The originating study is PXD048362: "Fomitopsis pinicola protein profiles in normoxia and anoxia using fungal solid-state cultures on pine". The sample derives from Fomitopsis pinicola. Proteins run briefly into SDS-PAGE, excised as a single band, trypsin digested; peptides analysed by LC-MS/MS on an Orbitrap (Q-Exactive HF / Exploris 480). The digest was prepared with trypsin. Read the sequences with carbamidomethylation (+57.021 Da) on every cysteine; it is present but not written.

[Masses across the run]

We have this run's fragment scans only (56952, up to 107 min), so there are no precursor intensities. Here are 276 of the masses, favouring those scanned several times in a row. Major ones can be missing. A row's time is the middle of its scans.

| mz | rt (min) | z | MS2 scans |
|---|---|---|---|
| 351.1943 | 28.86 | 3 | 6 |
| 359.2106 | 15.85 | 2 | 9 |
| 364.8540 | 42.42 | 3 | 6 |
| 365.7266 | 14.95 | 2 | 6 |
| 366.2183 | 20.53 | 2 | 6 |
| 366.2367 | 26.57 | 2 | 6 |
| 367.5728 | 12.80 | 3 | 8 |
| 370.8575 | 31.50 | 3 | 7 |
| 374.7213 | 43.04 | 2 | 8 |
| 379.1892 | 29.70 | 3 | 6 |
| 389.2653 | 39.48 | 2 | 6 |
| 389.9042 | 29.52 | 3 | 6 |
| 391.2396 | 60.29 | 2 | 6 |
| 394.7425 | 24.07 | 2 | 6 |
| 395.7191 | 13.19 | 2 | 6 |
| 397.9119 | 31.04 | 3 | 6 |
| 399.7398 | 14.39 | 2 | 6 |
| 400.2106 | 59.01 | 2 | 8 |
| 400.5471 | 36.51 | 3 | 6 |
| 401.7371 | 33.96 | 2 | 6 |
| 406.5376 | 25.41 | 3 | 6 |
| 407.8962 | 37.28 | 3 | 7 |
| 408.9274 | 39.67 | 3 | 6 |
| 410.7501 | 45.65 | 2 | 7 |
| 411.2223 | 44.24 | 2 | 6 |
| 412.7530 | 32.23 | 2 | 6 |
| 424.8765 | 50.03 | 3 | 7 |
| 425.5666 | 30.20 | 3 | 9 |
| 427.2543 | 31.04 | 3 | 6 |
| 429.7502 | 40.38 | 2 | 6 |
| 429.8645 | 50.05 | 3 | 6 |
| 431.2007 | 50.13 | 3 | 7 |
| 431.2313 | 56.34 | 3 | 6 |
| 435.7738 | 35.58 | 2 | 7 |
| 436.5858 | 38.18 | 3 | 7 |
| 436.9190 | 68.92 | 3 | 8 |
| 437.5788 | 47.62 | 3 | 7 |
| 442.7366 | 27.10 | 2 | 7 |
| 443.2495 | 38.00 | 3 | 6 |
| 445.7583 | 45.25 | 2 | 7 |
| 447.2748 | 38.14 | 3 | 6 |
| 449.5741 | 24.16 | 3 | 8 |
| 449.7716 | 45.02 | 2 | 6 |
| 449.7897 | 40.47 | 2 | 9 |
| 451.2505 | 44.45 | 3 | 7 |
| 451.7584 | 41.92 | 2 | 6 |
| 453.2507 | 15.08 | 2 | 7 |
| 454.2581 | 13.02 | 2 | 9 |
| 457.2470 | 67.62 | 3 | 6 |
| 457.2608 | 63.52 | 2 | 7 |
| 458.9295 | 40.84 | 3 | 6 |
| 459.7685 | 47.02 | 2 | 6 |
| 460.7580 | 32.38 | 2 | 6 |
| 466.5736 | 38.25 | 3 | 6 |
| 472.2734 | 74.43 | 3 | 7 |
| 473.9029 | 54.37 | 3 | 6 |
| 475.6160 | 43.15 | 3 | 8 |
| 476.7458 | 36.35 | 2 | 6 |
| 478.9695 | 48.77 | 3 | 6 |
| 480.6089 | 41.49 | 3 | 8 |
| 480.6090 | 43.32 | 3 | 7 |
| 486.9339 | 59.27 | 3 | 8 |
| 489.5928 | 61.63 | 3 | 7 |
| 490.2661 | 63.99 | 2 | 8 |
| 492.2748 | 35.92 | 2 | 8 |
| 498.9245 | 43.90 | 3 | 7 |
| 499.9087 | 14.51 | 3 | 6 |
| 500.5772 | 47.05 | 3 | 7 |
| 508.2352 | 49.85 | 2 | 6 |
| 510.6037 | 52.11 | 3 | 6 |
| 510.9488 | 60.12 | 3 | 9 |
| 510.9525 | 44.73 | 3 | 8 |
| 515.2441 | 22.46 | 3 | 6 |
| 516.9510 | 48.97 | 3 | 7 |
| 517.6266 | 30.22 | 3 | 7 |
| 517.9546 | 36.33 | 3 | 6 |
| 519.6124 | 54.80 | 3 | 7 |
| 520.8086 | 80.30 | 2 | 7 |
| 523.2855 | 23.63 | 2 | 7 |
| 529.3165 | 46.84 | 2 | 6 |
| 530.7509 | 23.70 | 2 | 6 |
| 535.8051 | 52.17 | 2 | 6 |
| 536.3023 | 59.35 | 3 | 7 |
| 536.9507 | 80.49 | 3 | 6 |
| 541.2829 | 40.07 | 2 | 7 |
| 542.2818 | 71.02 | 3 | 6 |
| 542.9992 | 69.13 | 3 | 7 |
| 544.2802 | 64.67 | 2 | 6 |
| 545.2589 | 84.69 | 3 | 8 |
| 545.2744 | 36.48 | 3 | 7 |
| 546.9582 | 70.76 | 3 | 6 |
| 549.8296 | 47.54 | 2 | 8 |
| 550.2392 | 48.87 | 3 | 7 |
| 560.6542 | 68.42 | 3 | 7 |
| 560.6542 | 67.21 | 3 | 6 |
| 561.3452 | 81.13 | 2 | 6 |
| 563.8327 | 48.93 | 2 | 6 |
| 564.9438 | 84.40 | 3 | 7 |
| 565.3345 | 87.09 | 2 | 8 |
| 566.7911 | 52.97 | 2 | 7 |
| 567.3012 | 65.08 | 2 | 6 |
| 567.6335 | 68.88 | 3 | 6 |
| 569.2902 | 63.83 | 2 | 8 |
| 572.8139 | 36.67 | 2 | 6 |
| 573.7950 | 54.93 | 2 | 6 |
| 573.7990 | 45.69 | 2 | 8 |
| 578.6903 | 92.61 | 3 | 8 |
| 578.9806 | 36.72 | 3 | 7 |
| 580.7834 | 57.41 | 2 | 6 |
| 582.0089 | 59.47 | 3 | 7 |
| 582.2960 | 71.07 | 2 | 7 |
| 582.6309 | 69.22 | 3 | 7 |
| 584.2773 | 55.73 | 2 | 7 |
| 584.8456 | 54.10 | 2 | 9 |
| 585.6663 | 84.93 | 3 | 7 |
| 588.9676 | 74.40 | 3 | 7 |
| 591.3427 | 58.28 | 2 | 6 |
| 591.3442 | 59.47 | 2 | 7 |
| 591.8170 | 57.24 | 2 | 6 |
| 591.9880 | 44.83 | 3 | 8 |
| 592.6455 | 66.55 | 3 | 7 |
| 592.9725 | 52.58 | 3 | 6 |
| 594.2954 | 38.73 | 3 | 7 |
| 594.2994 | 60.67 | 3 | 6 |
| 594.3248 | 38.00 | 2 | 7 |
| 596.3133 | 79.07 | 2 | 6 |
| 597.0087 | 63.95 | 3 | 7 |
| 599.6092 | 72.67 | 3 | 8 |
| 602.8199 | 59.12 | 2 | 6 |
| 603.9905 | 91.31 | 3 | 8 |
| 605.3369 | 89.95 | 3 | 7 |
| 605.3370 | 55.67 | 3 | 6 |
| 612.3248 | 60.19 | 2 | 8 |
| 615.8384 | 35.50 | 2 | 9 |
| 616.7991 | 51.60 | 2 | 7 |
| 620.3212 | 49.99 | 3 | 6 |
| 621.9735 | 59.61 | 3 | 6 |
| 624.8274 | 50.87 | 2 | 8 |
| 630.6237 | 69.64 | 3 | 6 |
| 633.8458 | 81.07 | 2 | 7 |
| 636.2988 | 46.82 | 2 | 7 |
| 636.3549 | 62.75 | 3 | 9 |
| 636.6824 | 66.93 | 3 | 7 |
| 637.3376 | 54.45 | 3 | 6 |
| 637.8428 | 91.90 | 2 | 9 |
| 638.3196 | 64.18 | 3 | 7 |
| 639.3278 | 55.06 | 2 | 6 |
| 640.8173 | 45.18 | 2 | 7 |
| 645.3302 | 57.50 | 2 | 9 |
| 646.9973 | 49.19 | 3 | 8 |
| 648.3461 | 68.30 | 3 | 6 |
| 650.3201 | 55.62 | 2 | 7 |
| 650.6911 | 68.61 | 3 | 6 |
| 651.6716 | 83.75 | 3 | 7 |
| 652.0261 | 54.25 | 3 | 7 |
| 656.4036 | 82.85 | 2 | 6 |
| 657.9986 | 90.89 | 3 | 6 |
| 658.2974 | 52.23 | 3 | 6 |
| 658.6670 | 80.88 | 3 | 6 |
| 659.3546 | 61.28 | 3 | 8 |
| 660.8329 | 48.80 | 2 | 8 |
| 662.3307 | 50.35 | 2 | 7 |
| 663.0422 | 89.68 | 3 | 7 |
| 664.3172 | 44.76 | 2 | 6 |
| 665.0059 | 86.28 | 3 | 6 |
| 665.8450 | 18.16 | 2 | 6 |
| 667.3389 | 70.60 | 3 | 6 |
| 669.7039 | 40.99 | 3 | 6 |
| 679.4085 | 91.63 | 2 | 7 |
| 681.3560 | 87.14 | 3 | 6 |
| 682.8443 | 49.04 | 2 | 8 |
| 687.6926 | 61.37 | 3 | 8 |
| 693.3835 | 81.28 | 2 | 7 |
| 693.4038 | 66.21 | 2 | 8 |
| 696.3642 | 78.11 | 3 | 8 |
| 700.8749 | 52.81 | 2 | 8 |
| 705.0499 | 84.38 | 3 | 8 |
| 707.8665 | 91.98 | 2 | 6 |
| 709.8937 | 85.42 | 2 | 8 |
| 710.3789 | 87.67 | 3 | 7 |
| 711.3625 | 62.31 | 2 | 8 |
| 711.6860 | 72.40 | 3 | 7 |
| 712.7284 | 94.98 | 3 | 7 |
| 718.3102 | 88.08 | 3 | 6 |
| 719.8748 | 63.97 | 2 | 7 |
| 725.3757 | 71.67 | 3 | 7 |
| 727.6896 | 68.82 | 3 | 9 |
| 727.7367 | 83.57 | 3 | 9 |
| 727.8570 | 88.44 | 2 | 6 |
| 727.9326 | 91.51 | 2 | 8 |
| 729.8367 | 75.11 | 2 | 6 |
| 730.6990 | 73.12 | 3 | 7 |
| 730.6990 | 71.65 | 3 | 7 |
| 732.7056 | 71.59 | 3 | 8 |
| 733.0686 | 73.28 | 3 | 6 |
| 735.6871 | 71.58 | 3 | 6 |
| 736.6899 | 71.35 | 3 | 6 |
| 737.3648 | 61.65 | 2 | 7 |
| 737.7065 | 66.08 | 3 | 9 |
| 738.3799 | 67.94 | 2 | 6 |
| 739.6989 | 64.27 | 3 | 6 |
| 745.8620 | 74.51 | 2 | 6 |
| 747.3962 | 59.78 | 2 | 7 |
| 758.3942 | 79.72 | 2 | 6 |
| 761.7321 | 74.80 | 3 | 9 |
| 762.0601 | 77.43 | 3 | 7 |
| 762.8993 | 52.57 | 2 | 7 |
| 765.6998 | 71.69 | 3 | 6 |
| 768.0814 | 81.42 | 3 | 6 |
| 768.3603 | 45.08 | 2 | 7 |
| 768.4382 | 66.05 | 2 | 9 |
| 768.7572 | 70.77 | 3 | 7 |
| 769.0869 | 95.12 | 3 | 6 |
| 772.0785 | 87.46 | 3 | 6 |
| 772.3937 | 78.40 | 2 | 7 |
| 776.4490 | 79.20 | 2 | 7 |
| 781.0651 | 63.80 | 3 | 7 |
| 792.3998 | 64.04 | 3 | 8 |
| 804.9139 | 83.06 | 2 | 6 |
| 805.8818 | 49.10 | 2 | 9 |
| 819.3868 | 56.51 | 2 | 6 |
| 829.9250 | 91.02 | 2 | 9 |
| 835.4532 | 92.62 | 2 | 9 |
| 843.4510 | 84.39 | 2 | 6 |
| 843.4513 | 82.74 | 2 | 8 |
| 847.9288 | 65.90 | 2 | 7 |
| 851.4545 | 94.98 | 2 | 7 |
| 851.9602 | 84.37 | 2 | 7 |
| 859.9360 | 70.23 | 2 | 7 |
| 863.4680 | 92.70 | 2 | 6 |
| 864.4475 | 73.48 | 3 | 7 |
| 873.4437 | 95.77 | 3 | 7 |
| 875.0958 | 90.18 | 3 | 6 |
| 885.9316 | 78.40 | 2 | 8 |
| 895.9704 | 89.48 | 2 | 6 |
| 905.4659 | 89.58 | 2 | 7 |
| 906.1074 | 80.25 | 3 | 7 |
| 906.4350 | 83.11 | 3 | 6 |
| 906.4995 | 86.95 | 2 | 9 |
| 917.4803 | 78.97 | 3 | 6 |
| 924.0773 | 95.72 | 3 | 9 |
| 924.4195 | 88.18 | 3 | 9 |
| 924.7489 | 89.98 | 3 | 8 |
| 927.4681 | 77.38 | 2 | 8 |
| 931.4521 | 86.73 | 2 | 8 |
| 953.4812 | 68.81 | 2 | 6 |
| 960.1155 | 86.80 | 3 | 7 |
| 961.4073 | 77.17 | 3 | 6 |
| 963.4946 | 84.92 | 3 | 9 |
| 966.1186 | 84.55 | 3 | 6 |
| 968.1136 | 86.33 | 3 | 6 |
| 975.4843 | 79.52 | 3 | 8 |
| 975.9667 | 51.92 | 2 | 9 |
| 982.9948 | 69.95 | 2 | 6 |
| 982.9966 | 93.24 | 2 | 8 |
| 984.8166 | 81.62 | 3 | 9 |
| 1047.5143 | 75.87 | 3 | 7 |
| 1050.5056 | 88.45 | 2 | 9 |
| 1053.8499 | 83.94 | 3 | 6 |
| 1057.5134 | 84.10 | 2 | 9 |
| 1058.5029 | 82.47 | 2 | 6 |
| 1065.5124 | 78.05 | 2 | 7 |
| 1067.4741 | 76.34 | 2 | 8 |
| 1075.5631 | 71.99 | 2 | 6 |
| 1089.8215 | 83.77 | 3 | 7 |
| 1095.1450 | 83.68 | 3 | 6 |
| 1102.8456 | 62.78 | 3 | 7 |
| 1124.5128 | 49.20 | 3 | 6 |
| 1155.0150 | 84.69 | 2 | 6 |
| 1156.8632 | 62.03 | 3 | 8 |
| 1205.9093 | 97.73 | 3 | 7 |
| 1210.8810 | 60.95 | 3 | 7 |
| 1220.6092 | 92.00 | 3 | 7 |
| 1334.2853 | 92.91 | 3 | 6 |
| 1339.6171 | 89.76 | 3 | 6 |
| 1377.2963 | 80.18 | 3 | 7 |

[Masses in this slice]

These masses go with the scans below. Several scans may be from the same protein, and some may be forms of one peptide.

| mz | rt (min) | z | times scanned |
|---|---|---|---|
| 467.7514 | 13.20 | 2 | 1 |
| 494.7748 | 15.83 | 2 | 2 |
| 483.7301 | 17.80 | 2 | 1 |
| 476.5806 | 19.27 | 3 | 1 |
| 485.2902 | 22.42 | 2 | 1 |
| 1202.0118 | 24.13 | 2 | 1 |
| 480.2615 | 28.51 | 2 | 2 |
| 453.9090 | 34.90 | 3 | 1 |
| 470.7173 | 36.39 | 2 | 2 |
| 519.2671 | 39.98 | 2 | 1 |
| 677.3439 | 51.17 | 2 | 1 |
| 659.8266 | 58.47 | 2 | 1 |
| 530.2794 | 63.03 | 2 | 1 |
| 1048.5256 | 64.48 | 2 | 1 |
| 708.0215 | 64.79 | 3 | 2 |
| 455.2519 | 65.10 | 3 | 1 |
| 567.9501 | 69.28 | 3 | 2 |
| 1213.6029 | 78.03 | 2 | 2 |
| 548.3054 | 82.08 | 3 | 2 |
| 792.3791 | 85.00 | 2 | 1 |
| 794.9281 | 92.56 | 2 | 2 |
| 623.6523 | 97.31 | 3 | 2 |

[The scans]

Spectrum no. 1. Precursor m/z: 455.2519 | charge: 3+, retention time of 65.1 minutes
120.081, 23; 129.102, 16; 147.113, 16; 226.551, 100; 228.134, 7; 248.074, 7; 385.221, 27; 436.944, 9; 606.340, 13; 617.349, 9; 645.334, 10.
Best candidate: DRLPYLSCVLK
Chance of being right: 90%
Protein: Cytochrome P450 (FOMPIDRAFT_1123454, S8E4G8, Fomitopsis schrenkii)
Peaks accounted for:
129.102 y1-H2O
147.113 y1
385.221 b3
606.340 y5
645.334 b5

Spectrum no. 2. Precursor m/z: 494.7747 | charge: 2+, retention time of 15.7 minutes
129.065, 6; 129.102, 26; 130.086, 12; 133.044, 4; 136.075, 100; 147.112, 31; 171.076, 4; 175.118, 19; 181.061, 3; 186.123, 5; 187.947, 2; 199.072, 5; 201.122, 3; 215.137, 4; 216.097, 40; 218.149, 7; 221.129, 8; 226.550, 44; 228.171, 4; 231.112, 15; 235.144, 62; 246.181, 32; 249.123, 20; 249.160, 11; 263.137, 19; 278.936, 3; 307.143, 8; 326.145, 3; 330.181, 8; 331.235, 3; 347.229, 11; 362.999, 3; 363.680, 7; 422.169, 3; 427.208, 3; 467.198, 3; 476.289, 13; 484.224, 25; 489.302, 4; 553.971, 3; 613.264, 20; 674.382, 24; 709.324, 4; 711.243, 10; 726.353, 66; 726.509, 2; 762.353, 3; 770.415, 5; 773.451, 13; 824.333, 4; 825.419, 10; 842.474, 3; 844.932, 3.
Best candidate: TNVGQSAIAK
Chance of being right: 99%
Protein: SAC domain-containing protein (FOMPIDRAFT_1164295, S8E1N2, Fomitopsis schrenkii)
Peaks accounted for:
129.102 y1-H2O
130.086 y1-NH3
147.112 y1
199.072 b2-NH3
201.122 y2-NH3
216.097 b2
218.149 y2
331.235 y3
489.302 y5
674.382 y7
773.451 y8
Looks chimeric with: YVLEGHDR/2 at m/z 494.75, with y1 175.118, b2 263.137, y4 484.224, y5 613.264, y6 726.353, y7 825.419

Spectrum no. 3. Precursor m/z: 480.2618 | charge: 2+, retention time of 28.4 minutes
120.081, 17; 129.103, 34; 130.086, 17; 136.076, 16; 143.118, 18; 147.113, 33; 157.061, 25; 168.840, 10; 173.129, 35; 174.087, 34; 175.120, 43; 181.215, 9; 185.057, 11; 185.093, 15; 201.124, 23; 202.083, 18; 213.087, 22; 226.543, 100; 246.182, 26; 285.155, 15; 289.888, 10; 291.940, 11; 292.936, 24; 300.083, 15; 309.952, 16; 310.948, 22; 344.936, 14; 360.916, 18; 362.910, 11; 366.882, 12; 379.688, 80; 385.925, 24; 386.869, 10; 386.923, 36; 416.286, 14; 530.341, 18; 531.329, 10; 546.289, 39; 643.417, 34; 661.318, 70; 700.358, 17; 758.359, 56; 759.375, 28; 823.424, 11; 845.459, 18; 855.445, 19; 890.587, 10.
Best candidate: NSDLNGIVK
Chance of being right: 99%
Protein: Glycosyltransferase family 15 protein (FOMPIDRAFT_133816, S8G7L6, Fomitopsis schrenkii)
Peaks accounted for:
129.103 y1-H2O
130.086 y1-NH3
147.113 y1
174.087 a2
185.057 b2-NH3
202.083 b2
246.182 y2
300.083 b3-NH3
416.286 y4
643.417 y6

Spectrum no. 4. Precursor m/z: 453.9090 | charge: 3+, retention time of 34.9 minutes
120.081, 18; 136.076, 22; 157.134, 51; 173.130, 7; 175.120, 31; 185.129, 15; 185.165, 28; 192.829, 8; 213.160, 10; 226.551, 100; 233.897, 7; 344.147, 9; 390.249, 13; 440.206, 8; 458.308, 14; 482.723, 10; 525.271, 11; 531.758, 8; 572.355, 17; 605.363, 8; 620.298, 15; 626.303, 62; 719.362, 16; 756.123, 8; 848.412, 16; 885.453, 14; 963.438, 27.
Best candidate: ALIVDEVDDSRK
Chance of being right: 99%
Protein: Phosphoribosyltransferase domain-containing protein (FOMPIDRAFT_1023647, S8FR21, Fomitopsis schrenkii)
Peaks accounted for:
157.134 a2
185.129 b2
344.147 int VDE
390.249 y3
531.758 y9^2+
620.298 y5
719.362 y6
848.412 y7
963.438 y8

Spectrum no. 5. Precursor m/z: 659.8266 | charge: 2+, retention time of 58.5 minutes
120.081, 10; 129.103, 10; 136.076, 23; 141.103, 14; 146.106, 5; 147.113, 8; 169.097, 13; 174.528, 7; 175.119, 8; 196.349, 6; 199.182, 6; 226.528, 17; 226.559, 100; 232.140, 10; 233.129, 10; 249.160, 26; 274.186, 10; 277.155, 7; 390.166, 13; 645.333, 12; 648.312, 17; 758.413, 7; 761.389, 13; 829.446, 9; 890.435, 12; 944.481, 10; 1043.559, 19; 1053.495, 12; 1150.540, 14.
Best candidate: PAPYEIMVADGR
Chance of being right: 99%
Protein: Calcofluor white hypersensitive protein (FOMPIDRAFT_1128153, S8E2U4, Fomitopsis schrenkii)
Peaks accounted for:
136.076 Imm-Y
141.103 a2
169.097 b2
175.119 y1
232.140 y2
390.166 int PYE
648.312 y6
761.389 y7
890.435 y8
1053.495 y9
1150.540 y10

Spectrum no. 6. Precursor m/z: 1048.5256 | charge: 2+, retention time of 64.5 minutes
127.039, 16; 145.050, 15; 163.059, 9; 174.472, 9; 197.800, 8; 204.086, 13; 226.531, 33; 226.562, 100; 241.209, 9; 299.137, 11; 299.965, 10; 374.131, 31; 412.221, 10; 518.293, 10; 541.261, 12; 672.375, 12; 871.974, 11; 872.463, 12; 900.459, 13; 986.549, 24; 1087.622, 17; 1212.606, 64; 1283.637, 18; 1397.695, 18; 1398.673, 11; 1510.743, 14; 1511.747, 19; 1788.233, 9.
Best candidate: NSGDIVLNAPNTPMPVTAER
Chance of being right: 90%
Protein: SAC domain-containing protein (FOMPIDRAFT_1164295, S8E1N2, Fomitopsis schrenkii)
Peaks accounted for:
374.131 b4
672.375 y6
900.459 y8
1212.606 y11
1283.637 y12
1397.695 y13
1510.743 y14
1511.747 y14 isotope

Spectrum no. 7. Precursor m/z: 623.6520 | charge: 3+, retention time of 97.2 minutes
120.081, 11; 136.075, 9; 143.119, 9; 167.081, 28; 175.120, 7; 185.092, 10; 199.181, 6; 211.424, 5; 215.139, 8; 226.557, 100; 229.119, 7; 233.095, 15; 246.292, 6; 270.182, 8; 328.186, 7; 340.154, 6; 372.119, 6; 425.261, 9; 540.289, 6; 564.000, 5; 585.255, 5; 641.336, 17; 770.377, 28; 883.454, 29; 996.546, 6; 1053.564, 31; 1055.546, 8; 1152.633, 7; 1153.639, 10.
Best candidate: EMELDVVGLLETDLHR
Chance of being right: 99%
Protein: Calcofluor white hypersensitive protein (FOMPIDRAFT_1128153, S8E2U4, Fomitopsis schrenkii)
Peaks accounted for:
175.120 y1
233.095 a2
270.182 int VGL
328.186 int LDV
372.119 b3-H2O
425.261 y3
540.289 y4
641.336 y5
770.377 y6
883.454 y7
996.546 y8
1053.564 y9
1152.633 y10

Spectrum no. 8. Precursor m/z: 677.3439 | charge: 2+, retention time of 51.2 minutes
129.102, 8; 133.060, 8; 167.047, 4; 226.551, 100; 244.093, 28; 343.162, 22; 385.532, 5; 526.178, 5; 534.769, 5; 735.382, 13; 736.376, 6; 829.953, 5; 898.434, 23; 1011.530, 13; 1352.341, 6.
Best candidate: DQVIYGGSVPYR
Chance of being right: 90%
Protein: Glycosyltransferase family 15 protein (FOMPIDRAFT_133816, S8G7L6, Fomitopsis schrenkii)
Peaks accounted for:
244.093 b2
343.162 b3
735.382 y7
898.434 y8
1011.530 y9

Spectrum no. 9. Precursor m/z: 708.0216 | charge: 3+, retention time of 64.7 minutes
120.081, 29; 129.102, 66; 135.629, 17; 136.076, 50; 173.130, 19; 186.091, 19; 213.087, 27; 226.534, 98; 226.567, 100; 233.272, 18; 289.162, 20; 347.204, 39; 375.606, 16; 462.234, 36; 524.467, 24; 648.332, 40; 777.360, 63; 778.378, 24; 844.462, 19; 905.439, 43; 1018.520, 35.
Best candidate: YKPDVQIMELQESVDATR
Chance of being right: 90%
Protein: SAC domain-containing protein (FOMPIDRAFT_1164295, S8E1N2, Fomitopsis schrenkii)
Peaks accounted for:
136.076 Imm-Y
213.087 int PD
347.204 y3
462.234 y4
648.332 y6
777.360 y7
844.462 b7
905.439 y8
1018.520 y9

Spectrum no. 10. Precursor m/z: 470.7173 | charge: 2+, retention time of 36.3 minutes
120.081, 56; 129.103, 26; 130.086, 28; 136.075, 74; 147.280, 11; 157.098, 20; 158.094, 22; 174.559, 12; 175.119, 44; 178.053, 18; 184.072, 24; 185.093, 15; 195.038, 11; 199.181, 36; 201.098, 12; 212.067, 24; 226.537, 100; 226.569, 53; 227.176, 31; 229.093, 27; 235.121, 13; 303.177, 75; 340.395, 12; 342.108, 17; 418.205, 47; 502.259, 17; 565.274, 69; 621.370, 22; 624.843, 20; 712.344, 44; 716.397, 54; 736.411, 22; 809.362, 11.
Best candidate: NNFFDGAR
Chance of being right: 99%
Protein: SAC domain-containing protein (FOMPIDRAFT_1164295, S8E1N2, Fomitopsis schrenkii)
Peaks accounted for:
120.081 Imm-F
158.094 y1-NH3
175.119 y1
201.098 a2
212.067 b2-NH3
229.093 b2
303.177 y3
418.205 y4
565.274 y5
712.344 y6
809.362 y7-NH3

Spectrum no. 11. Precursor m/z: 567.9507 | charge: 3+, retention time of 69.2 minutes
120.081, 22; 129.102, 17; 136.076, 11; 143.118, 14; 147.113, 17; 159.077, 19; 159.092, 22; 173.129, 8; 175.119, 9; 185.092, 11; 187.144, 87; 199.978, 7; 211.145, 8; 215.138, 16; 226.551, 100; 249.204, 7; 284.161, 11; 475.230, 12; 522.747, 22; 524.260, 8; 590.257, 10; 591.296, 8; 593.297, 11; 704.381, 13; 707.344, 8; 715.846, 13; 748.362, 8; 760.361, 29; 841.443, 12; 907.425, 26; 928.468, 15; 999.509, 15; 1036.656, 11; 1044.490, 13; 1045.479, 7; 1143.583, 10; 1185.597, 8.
Best candidate: TGIWTVHFGIDNEGR
Chance of being right: 99%
Protein: Calcofluor white hypersensitive protein (FOMPIDRAFT_1128153, S8E2U4, Fomitopsis schrenkii)
Peaks accounted for:
120.081 Imm-F
159.077 b2
159.092 Imm-W
175.119 y1
475.230 y4
522.747 y9^2+
524.260 int WTVH
590.257 y5
715.846 y12^2+
760.361 y7
907.425 y8
999.509 b9
1044.490 y9
Looks chimeric with: TLTTVWASHLSDELK/3 at m/z 567.63, with y1 147.113, b2 215.138, y5 591.296, y6 704.381, y7 841.443, y10 1185.597

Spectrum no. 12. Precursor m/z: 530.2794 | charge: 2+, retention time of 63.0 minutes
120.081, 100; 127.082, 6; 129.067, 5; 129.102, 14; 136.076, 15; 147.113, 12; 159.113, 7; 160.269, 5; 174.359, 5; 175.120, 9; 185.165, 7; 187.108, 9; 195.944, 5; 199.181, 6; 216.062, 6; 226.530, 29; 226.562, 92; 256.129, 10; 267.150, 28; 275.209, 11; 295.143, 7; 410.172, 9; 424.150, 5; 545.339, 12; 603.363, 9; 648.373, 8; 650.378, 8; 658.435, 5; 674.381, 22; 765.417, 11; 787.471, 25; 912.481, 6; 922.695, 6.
Best candidate: FFDFLDKK
Chance of being right: 99%
Protein: Glycosyltransferase family 15 protein (FOMPIDRAFT_133816, S8G7L6, Fomitopsis schrenkii)
Peaks accounted for:
120.081 Imm-F
129.102 y1-H2O
147.113 y1
267.150 a2
275.209 y2
295.143 b2
410.172 b3
650.378 y5
765.417 y6
912.481 y7

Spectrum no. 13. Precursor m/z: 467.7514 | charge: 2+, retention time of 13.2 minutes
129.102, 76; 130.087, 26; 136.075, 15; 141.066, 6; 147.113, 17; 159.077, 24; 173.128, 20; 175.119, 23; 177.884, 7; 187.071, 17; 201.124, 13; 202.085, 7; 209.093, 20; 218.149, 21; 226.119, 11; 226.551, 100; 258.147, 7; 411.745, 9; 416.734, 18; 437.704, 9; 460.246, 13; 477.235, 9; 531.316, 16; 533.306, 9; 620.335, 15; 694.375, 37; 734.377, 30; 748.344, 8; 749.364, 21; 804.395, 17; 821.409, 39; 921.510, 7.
Best candidate: LSNSSGTLR
Chance of being right: 99%
Protein: Uncharacterized protein (FOMPIDRAFT_1028525, S8EF70, Fomitopsis schrenkii)
Peaks accounted for:
173.128 a2
175.119 y1
201.124 b2
258.147 y5-H2O^2+
533.306 y5
620.335 y6
734.377 y7
804.395 y8-NH3
821.409 y8

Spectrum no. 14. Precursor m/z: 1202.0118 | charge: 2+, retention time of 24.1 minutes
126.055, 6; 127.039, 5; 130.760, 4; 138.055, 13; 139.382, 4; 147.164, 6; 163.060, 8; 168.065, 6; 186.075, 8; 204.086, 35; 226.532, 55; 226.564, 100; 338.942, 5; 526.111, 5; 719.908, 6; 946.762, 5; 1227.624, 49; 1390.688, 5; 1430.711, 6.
Best candidate: unassigned

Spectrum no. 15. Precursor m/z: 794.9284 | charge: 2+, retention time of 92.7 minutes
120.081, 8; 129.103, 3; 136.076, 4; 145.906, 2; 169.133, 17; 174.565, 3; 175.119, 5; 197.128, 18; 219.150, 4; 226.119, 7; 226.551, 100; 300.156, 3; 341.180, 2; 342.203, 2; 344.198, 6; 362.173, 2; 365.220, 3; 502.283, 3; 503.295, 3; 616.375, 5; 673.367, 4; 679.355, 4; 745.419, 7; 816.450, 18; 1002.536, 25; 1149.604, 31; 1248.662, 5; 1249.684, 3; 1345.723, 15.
Best candidate: GSVPVFWAEINTLR
Chance of being right: 99%
Protein: SAC domain-containing protein (FOMPIDRAFT_1164295, S8E1N2, Fomitopsis schrenkii)
Peaks accounted for:
120.081 Imm-F
169.133 int VP-CO
175.119 y1
197.128 int VP
226.119 b3-H2O
341.180 b4
344.198 int PVF
503.295 y4
616.375 y5
673.367 y11^2+
745.419 y6
816.450 y7
1002.536 y8
1149.604 y9
1248.662 y10
1345.723 y11

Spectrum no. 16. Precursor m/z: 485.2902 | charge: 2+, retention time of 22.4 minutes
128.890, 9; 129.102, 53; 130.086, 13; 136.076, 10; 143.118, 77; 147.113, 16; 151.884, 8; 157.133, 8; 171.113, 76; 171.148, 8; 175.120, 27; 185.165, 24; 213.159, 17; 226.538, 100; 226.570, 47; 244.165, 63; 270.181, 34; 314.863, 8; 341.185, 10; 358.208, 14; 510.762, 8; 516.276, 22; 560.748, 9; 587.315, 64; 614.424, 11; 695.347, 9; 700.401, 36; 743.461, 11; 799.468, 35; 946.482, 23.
Best candidate: AVVLASANPK
Chance of being right: 99%
Protein: ClpP/crotonase (FOMPIDRAFT_1131961, S8DX46, Fomitopsis schrenkii)
Peaks accounted for:
129.102 y1-H2O
130.086 y1-NH3
143.118 a2
147.113 y1
171.113 b2
185.165 int VL-CO
213.159 int VL
244.165 y2
270.181 b3
341.185 y3-NH3
358.208 y3
516.276 y5
587.315 y6
700.401 y7
799.468 y8

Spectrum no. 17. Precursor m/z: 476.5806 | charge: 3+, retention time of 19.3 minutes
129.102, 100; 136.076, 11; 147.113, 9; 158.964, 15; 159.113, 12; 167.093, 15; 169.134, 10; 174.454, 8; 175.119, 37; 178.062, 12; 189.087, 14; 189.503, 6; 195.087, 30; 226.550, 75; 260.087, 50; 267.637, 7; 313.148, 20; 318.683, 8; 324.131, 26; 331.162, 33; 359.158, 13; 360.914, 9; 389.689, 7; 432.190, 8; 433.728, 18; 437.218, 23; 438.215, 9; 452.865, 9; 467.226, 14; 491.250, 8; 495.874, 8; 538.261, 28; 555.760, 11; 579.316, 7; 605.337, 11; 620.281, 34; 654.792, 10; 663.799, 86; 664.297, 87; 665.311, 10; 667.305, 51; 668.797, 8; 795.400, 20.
Best candidate: GHELPVKEAYER
Chance of being right: 99%
Protein: SAC domain-containing protein (FOMPIDRAFT_1164295, S8E1N2, Fomitopsis schrenkii)
Peaks accounted for:
136.076 Imm-Y
167.093 a2
175.119 y1
195.087 b2
267.637 b5^2+
324.131 b3
389.689 y6-NH3^2+
437.218 b4
467.226 y3
538.261 y4
667.305 y5
795.400 y6

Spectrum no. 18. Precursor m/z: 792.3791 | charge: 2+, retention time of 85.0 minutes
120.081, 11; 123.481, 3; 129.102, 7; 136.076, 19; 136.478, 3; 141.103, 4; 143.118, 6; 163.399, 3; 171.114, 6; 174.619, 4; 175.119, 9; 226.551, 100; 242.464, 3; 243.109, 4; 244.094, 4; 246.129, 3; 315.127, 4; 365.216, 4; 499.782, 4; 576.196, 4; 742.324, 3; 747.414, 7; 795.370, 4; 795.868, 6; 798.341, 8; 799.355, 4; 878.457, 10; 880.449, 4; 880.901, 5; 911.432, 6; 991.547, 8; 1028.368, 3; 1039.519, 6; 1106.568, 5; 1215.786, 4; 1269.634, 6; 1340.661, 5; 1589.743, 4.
Best candidate: QDAYDLMTGAFVPR
Chance of being right: 99%
Protein: SAC domain-containing protein (FOMPIDRAFT_1164295, S8E1N2, Fomitopsis schrenkii)
Peaks accounted for:
120.081 Imm-F
136.076 Imm-Y
175.119 y1
244.094 b2
315.127 b3
576.196 b5-NH3
747.414 y7
878.457 y8
991.547 y9
1106.568 y10
1269.634 y11
1340.661 y12

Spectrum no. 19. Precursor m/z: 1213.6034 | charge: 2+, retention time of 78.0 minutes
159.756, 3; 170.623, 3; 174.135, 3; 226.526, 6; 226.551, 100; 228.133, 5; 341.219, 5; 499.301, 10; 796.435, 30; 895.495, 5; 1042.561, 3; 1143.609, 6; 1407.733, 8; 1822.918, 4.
Best candidate: LNLYTNGNETYTFVPAEPVGAR
Chance of being right: 90%
Protein: SAC domain-containing protein (FOMPIDRAFT_1164295, S8E1N2, Fomitopsis schrenkii)
Peaks accounted for:
228.133 b2
341.219 b3
499.301 y5
796.435 y8
895.495 y9
1042.561 y10
1143.609 y11
1407.733 y13

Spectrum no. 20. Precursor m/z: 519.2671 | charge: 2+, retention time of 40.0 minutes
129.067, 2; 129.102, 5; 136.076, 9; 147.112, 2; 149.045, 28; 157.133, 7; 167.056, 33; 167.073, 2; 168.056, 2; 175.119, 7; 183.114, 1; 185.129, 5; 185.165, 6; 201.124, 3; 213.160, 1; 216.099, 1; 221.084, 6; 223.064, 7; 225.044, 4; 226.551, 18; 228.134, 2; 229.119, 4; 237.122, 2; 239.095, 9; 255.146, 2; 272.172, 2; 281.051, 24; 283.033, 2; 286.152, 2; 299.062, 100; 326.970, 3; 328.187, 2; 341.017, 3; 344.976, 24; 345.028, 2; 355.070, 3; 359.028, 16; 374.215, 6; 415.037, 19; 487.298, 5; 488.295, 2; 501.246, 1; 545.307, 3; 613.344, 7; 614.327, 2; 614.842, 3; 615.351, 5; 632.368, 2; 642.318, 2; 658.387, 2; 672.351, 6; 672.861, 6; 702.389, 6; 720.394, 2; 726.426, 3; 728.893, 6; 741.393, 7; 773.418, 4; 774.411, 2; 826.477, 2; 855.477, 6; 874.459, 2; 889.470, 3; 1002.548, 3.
Best candidate: YTDIAGLER
Chance of being right: 90%
Protein: Uncharacterized protein (FOMPIDRAFT_1028525, S8EF70, Fomitopsis schrenkii)
Peaks accounted for:
136.076 Imm-Y
175.119 y1
237.122 a2
286.152 y2-H2O
545.307 y5
658.387 y6
773.418 y7
874.459 y8

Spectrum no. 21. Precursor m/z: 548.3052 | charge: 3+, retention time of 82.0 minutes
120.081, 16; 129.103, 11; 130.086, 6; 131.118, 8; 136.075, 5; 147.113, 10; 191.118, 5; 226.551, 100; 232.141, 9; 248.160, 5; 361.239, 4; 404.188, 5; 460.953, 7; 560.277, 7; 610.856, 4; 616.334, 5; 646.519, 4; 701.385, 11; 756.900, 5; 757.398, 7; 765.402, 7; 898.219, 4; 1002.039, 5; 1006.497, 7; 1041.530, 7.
Best candidate: IQGLLDRLEEDLTK
Chance of being right: 90%
Protein: SAC domain-containing protein (FOMPIDRAFT_1164295, S8E1N2, Fomitopsis schrenkii)
Peaks accounted for:
129.103 y1-H2O
130.086 y1-NH3
147.113 y1
248.160 y2
361.239 y3
616.334 y10^2+
701.385 y12^2+
756.900 y13-NH3^2+
757.398 y13-NH3^2+ isotope
765.402 y13^2+

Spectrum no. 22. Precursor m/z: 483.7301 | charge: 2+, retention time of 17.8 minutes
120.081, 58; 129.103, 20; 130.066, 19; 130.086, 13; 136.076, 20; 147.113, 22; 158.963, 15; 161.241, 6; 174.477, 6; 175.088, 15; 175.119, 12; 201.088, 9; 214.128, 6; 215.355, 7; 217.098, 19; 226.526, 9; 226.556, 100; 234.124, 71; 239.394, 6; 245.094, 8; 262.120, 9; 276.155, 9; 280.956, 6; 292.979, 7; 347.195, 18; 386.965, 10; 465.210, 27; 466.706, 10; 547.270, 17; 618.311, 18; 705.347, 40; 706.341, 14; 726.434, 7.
Best candidate: NFSAAEAEK
Chance of being right: 99%
Protein: ClpP/crotonase (FOMPIDRAFT_1131961, S8DX46, Fomitopsis schrenkii)
Peaks accounted for:
120.081 Imm-F
129.103 y1-H2O
130.086 y1-NH3
147.113 y1
201.088 int AE
234.124 a2
245.094 b2-NH3
262.120 b2
276.155 y2
347.195 y3
547.270 y5
618.311 y6
705.347 y7

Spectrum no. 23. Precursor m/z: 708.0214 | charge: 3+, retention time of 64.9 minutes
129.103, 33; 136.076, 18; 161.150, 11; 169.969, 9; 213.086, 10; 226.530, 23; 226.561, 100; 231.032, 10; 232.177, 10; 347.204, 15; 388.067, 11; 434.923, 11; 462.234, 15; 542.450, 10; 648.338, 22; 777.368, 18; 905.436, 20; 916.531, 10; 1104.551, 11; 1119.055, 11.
Same precursor as scan 9 and at about the same time. Shared peaks include that scan's y3, y4, y6, y7 and y8.
Best candidate: YKPDVQIMELQESVDATR
Chance of being right: 90%
Protein: SAC domain-containing protein (FOMPIDRAFT_1164295, S8E1N2, Fomitopsis schrenkii)
Peaks accounted for:
136.076 Imm-Y
347.204 y3
462.234 y4
648.338 y6
777.368 y7
905.436 y8
1104.551 b9

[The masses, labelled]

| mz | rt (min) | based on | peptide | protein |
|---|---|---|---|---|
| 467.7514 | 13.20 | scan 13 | LSNSSGTLR | Uncharacterized protein (S8EF70) |
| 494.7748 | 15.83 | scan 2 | TNVGQSAIAK | SAC domain-containing protein (S8E1N2) |
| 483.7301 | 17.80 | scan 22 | NFSAAEAEK | ClpP/crotonase (S8DX46) |
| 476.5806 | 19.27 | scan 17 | GHELPVKEAYER | SAC domain-containing protein (S8E1N2) |
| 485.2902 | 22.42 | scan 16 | AVVLASANPK | ClpP/crotonase (S8DX46) |
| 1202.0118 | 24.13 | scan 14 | unassigned | - |
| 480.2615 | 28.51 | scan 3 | NSDLNGIVK | Glycosyltransferase family 15 protein (S8G7L6) |
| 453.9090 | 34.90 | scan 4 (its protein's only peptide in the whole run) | ALIVDEVDDSRK | Phosphoribosyltransferase domain-containing protein (S8FR21) (rests on one peptide) |
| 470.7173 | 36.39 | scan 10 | NNFFDGAR | SAC domain-containing protein (S8E1N2) |
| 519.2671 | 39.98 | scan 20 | YTDIAGLER | Uncharacterized protein (S8EF70) |
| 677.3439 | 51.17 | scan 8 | DQVIYGGSVPYR | Glycosyltransferase family 15 protein (S8G7L6) |
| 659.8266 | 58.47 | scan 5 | PAPYEIMVADGR | Calcofluor white hypersensitive protein (S8E2U4) |
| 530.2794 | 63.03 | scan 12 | FFDFLDKK | Glycosyltransferase family 15 protein (S8G7L6) |
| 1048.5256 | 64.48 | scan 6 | NSGDIVLNAPNTPMPVTAER | SAC domain-containing protein (S8E1N2) |
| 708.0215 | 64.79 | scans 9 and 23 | YKPDVQIMELQESVDATR | SAC domain-containing protein (S8E1N2) |
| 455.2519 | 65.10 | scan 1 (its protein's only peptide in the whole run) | DRLPYLSCVLK | Cytochrome P450 (S8E4G8) (rests on one peptide) |
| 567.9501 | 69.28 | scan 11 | TGIWTVHFGIDNEGR | Calcofluor white hypersensitive protein (S8E2U4) |
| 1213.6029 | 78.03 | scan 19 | LNLYTNGNETYTFVPAEPVGAR | SAC domain-containing protein (S8E1N2) |
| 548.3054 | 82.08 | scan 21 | IQGLLDRLEEDLTK | SAC domain-containing protein (S8E1N2) |
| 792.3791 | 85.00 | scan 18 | QDAYDLMTGAFVPR | SAC domain-containing protein (S8E1N2) |
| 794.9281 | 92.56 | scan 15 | GSVPVFWAEINTLR | SAC domain-containing protein (S8E1N2) |
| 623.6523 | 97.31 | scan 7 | EMELDVVGLLETDLHR | Calcofluor white hypersensitive protein (S8E2U4) |

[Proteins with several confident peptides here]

- Scans 2, 6, 9, 10, 15, 17, 18, 19, 21 and 23: 9 peptides of SAC domain-containing protein (FOMPIDRAFT_1164295, S8E1N2, Fomitopsis schrenkii). These scans cover residues 8-29, 36-55, 270-301, 324-335, 364-377, 409-418 and 497-518 of its 659 residues.
- Scans 3, 8 and 12: 3 peptides of Glycosyltransferase family 15 protein (FOMPIDRAFT_133816, S8G7L6, Fomitopsis schrenkii). These scans cover residues 77-85, 157-168 and 291-298 of its 375 residues.
- Scans 5, 7 and 11: 3 peptides of Calcofluor white hypersensitive protein (FOMPIDRAFT_1128153, S8E2U4, Fomitopsis schrenkii). These scans cover residues 722-736, 748-763 and 884-895 of its 1004 residues.
- Scans 13 and 20: 2 peptides of Uncharacterized protein (FOMPIDRAFT_1028525, S8EF70, Fomitopsis schrenkii). These scans cover residues 474-491 of its 849 residues.
- Scans 16 and 22: 2 peptides of ClpP/crotonase (FOMPIDRAFT_1131961, S8DX46, Fomitopsis schrenkii). These scans cover residues 61-70 and 188-196 of its 290 residues.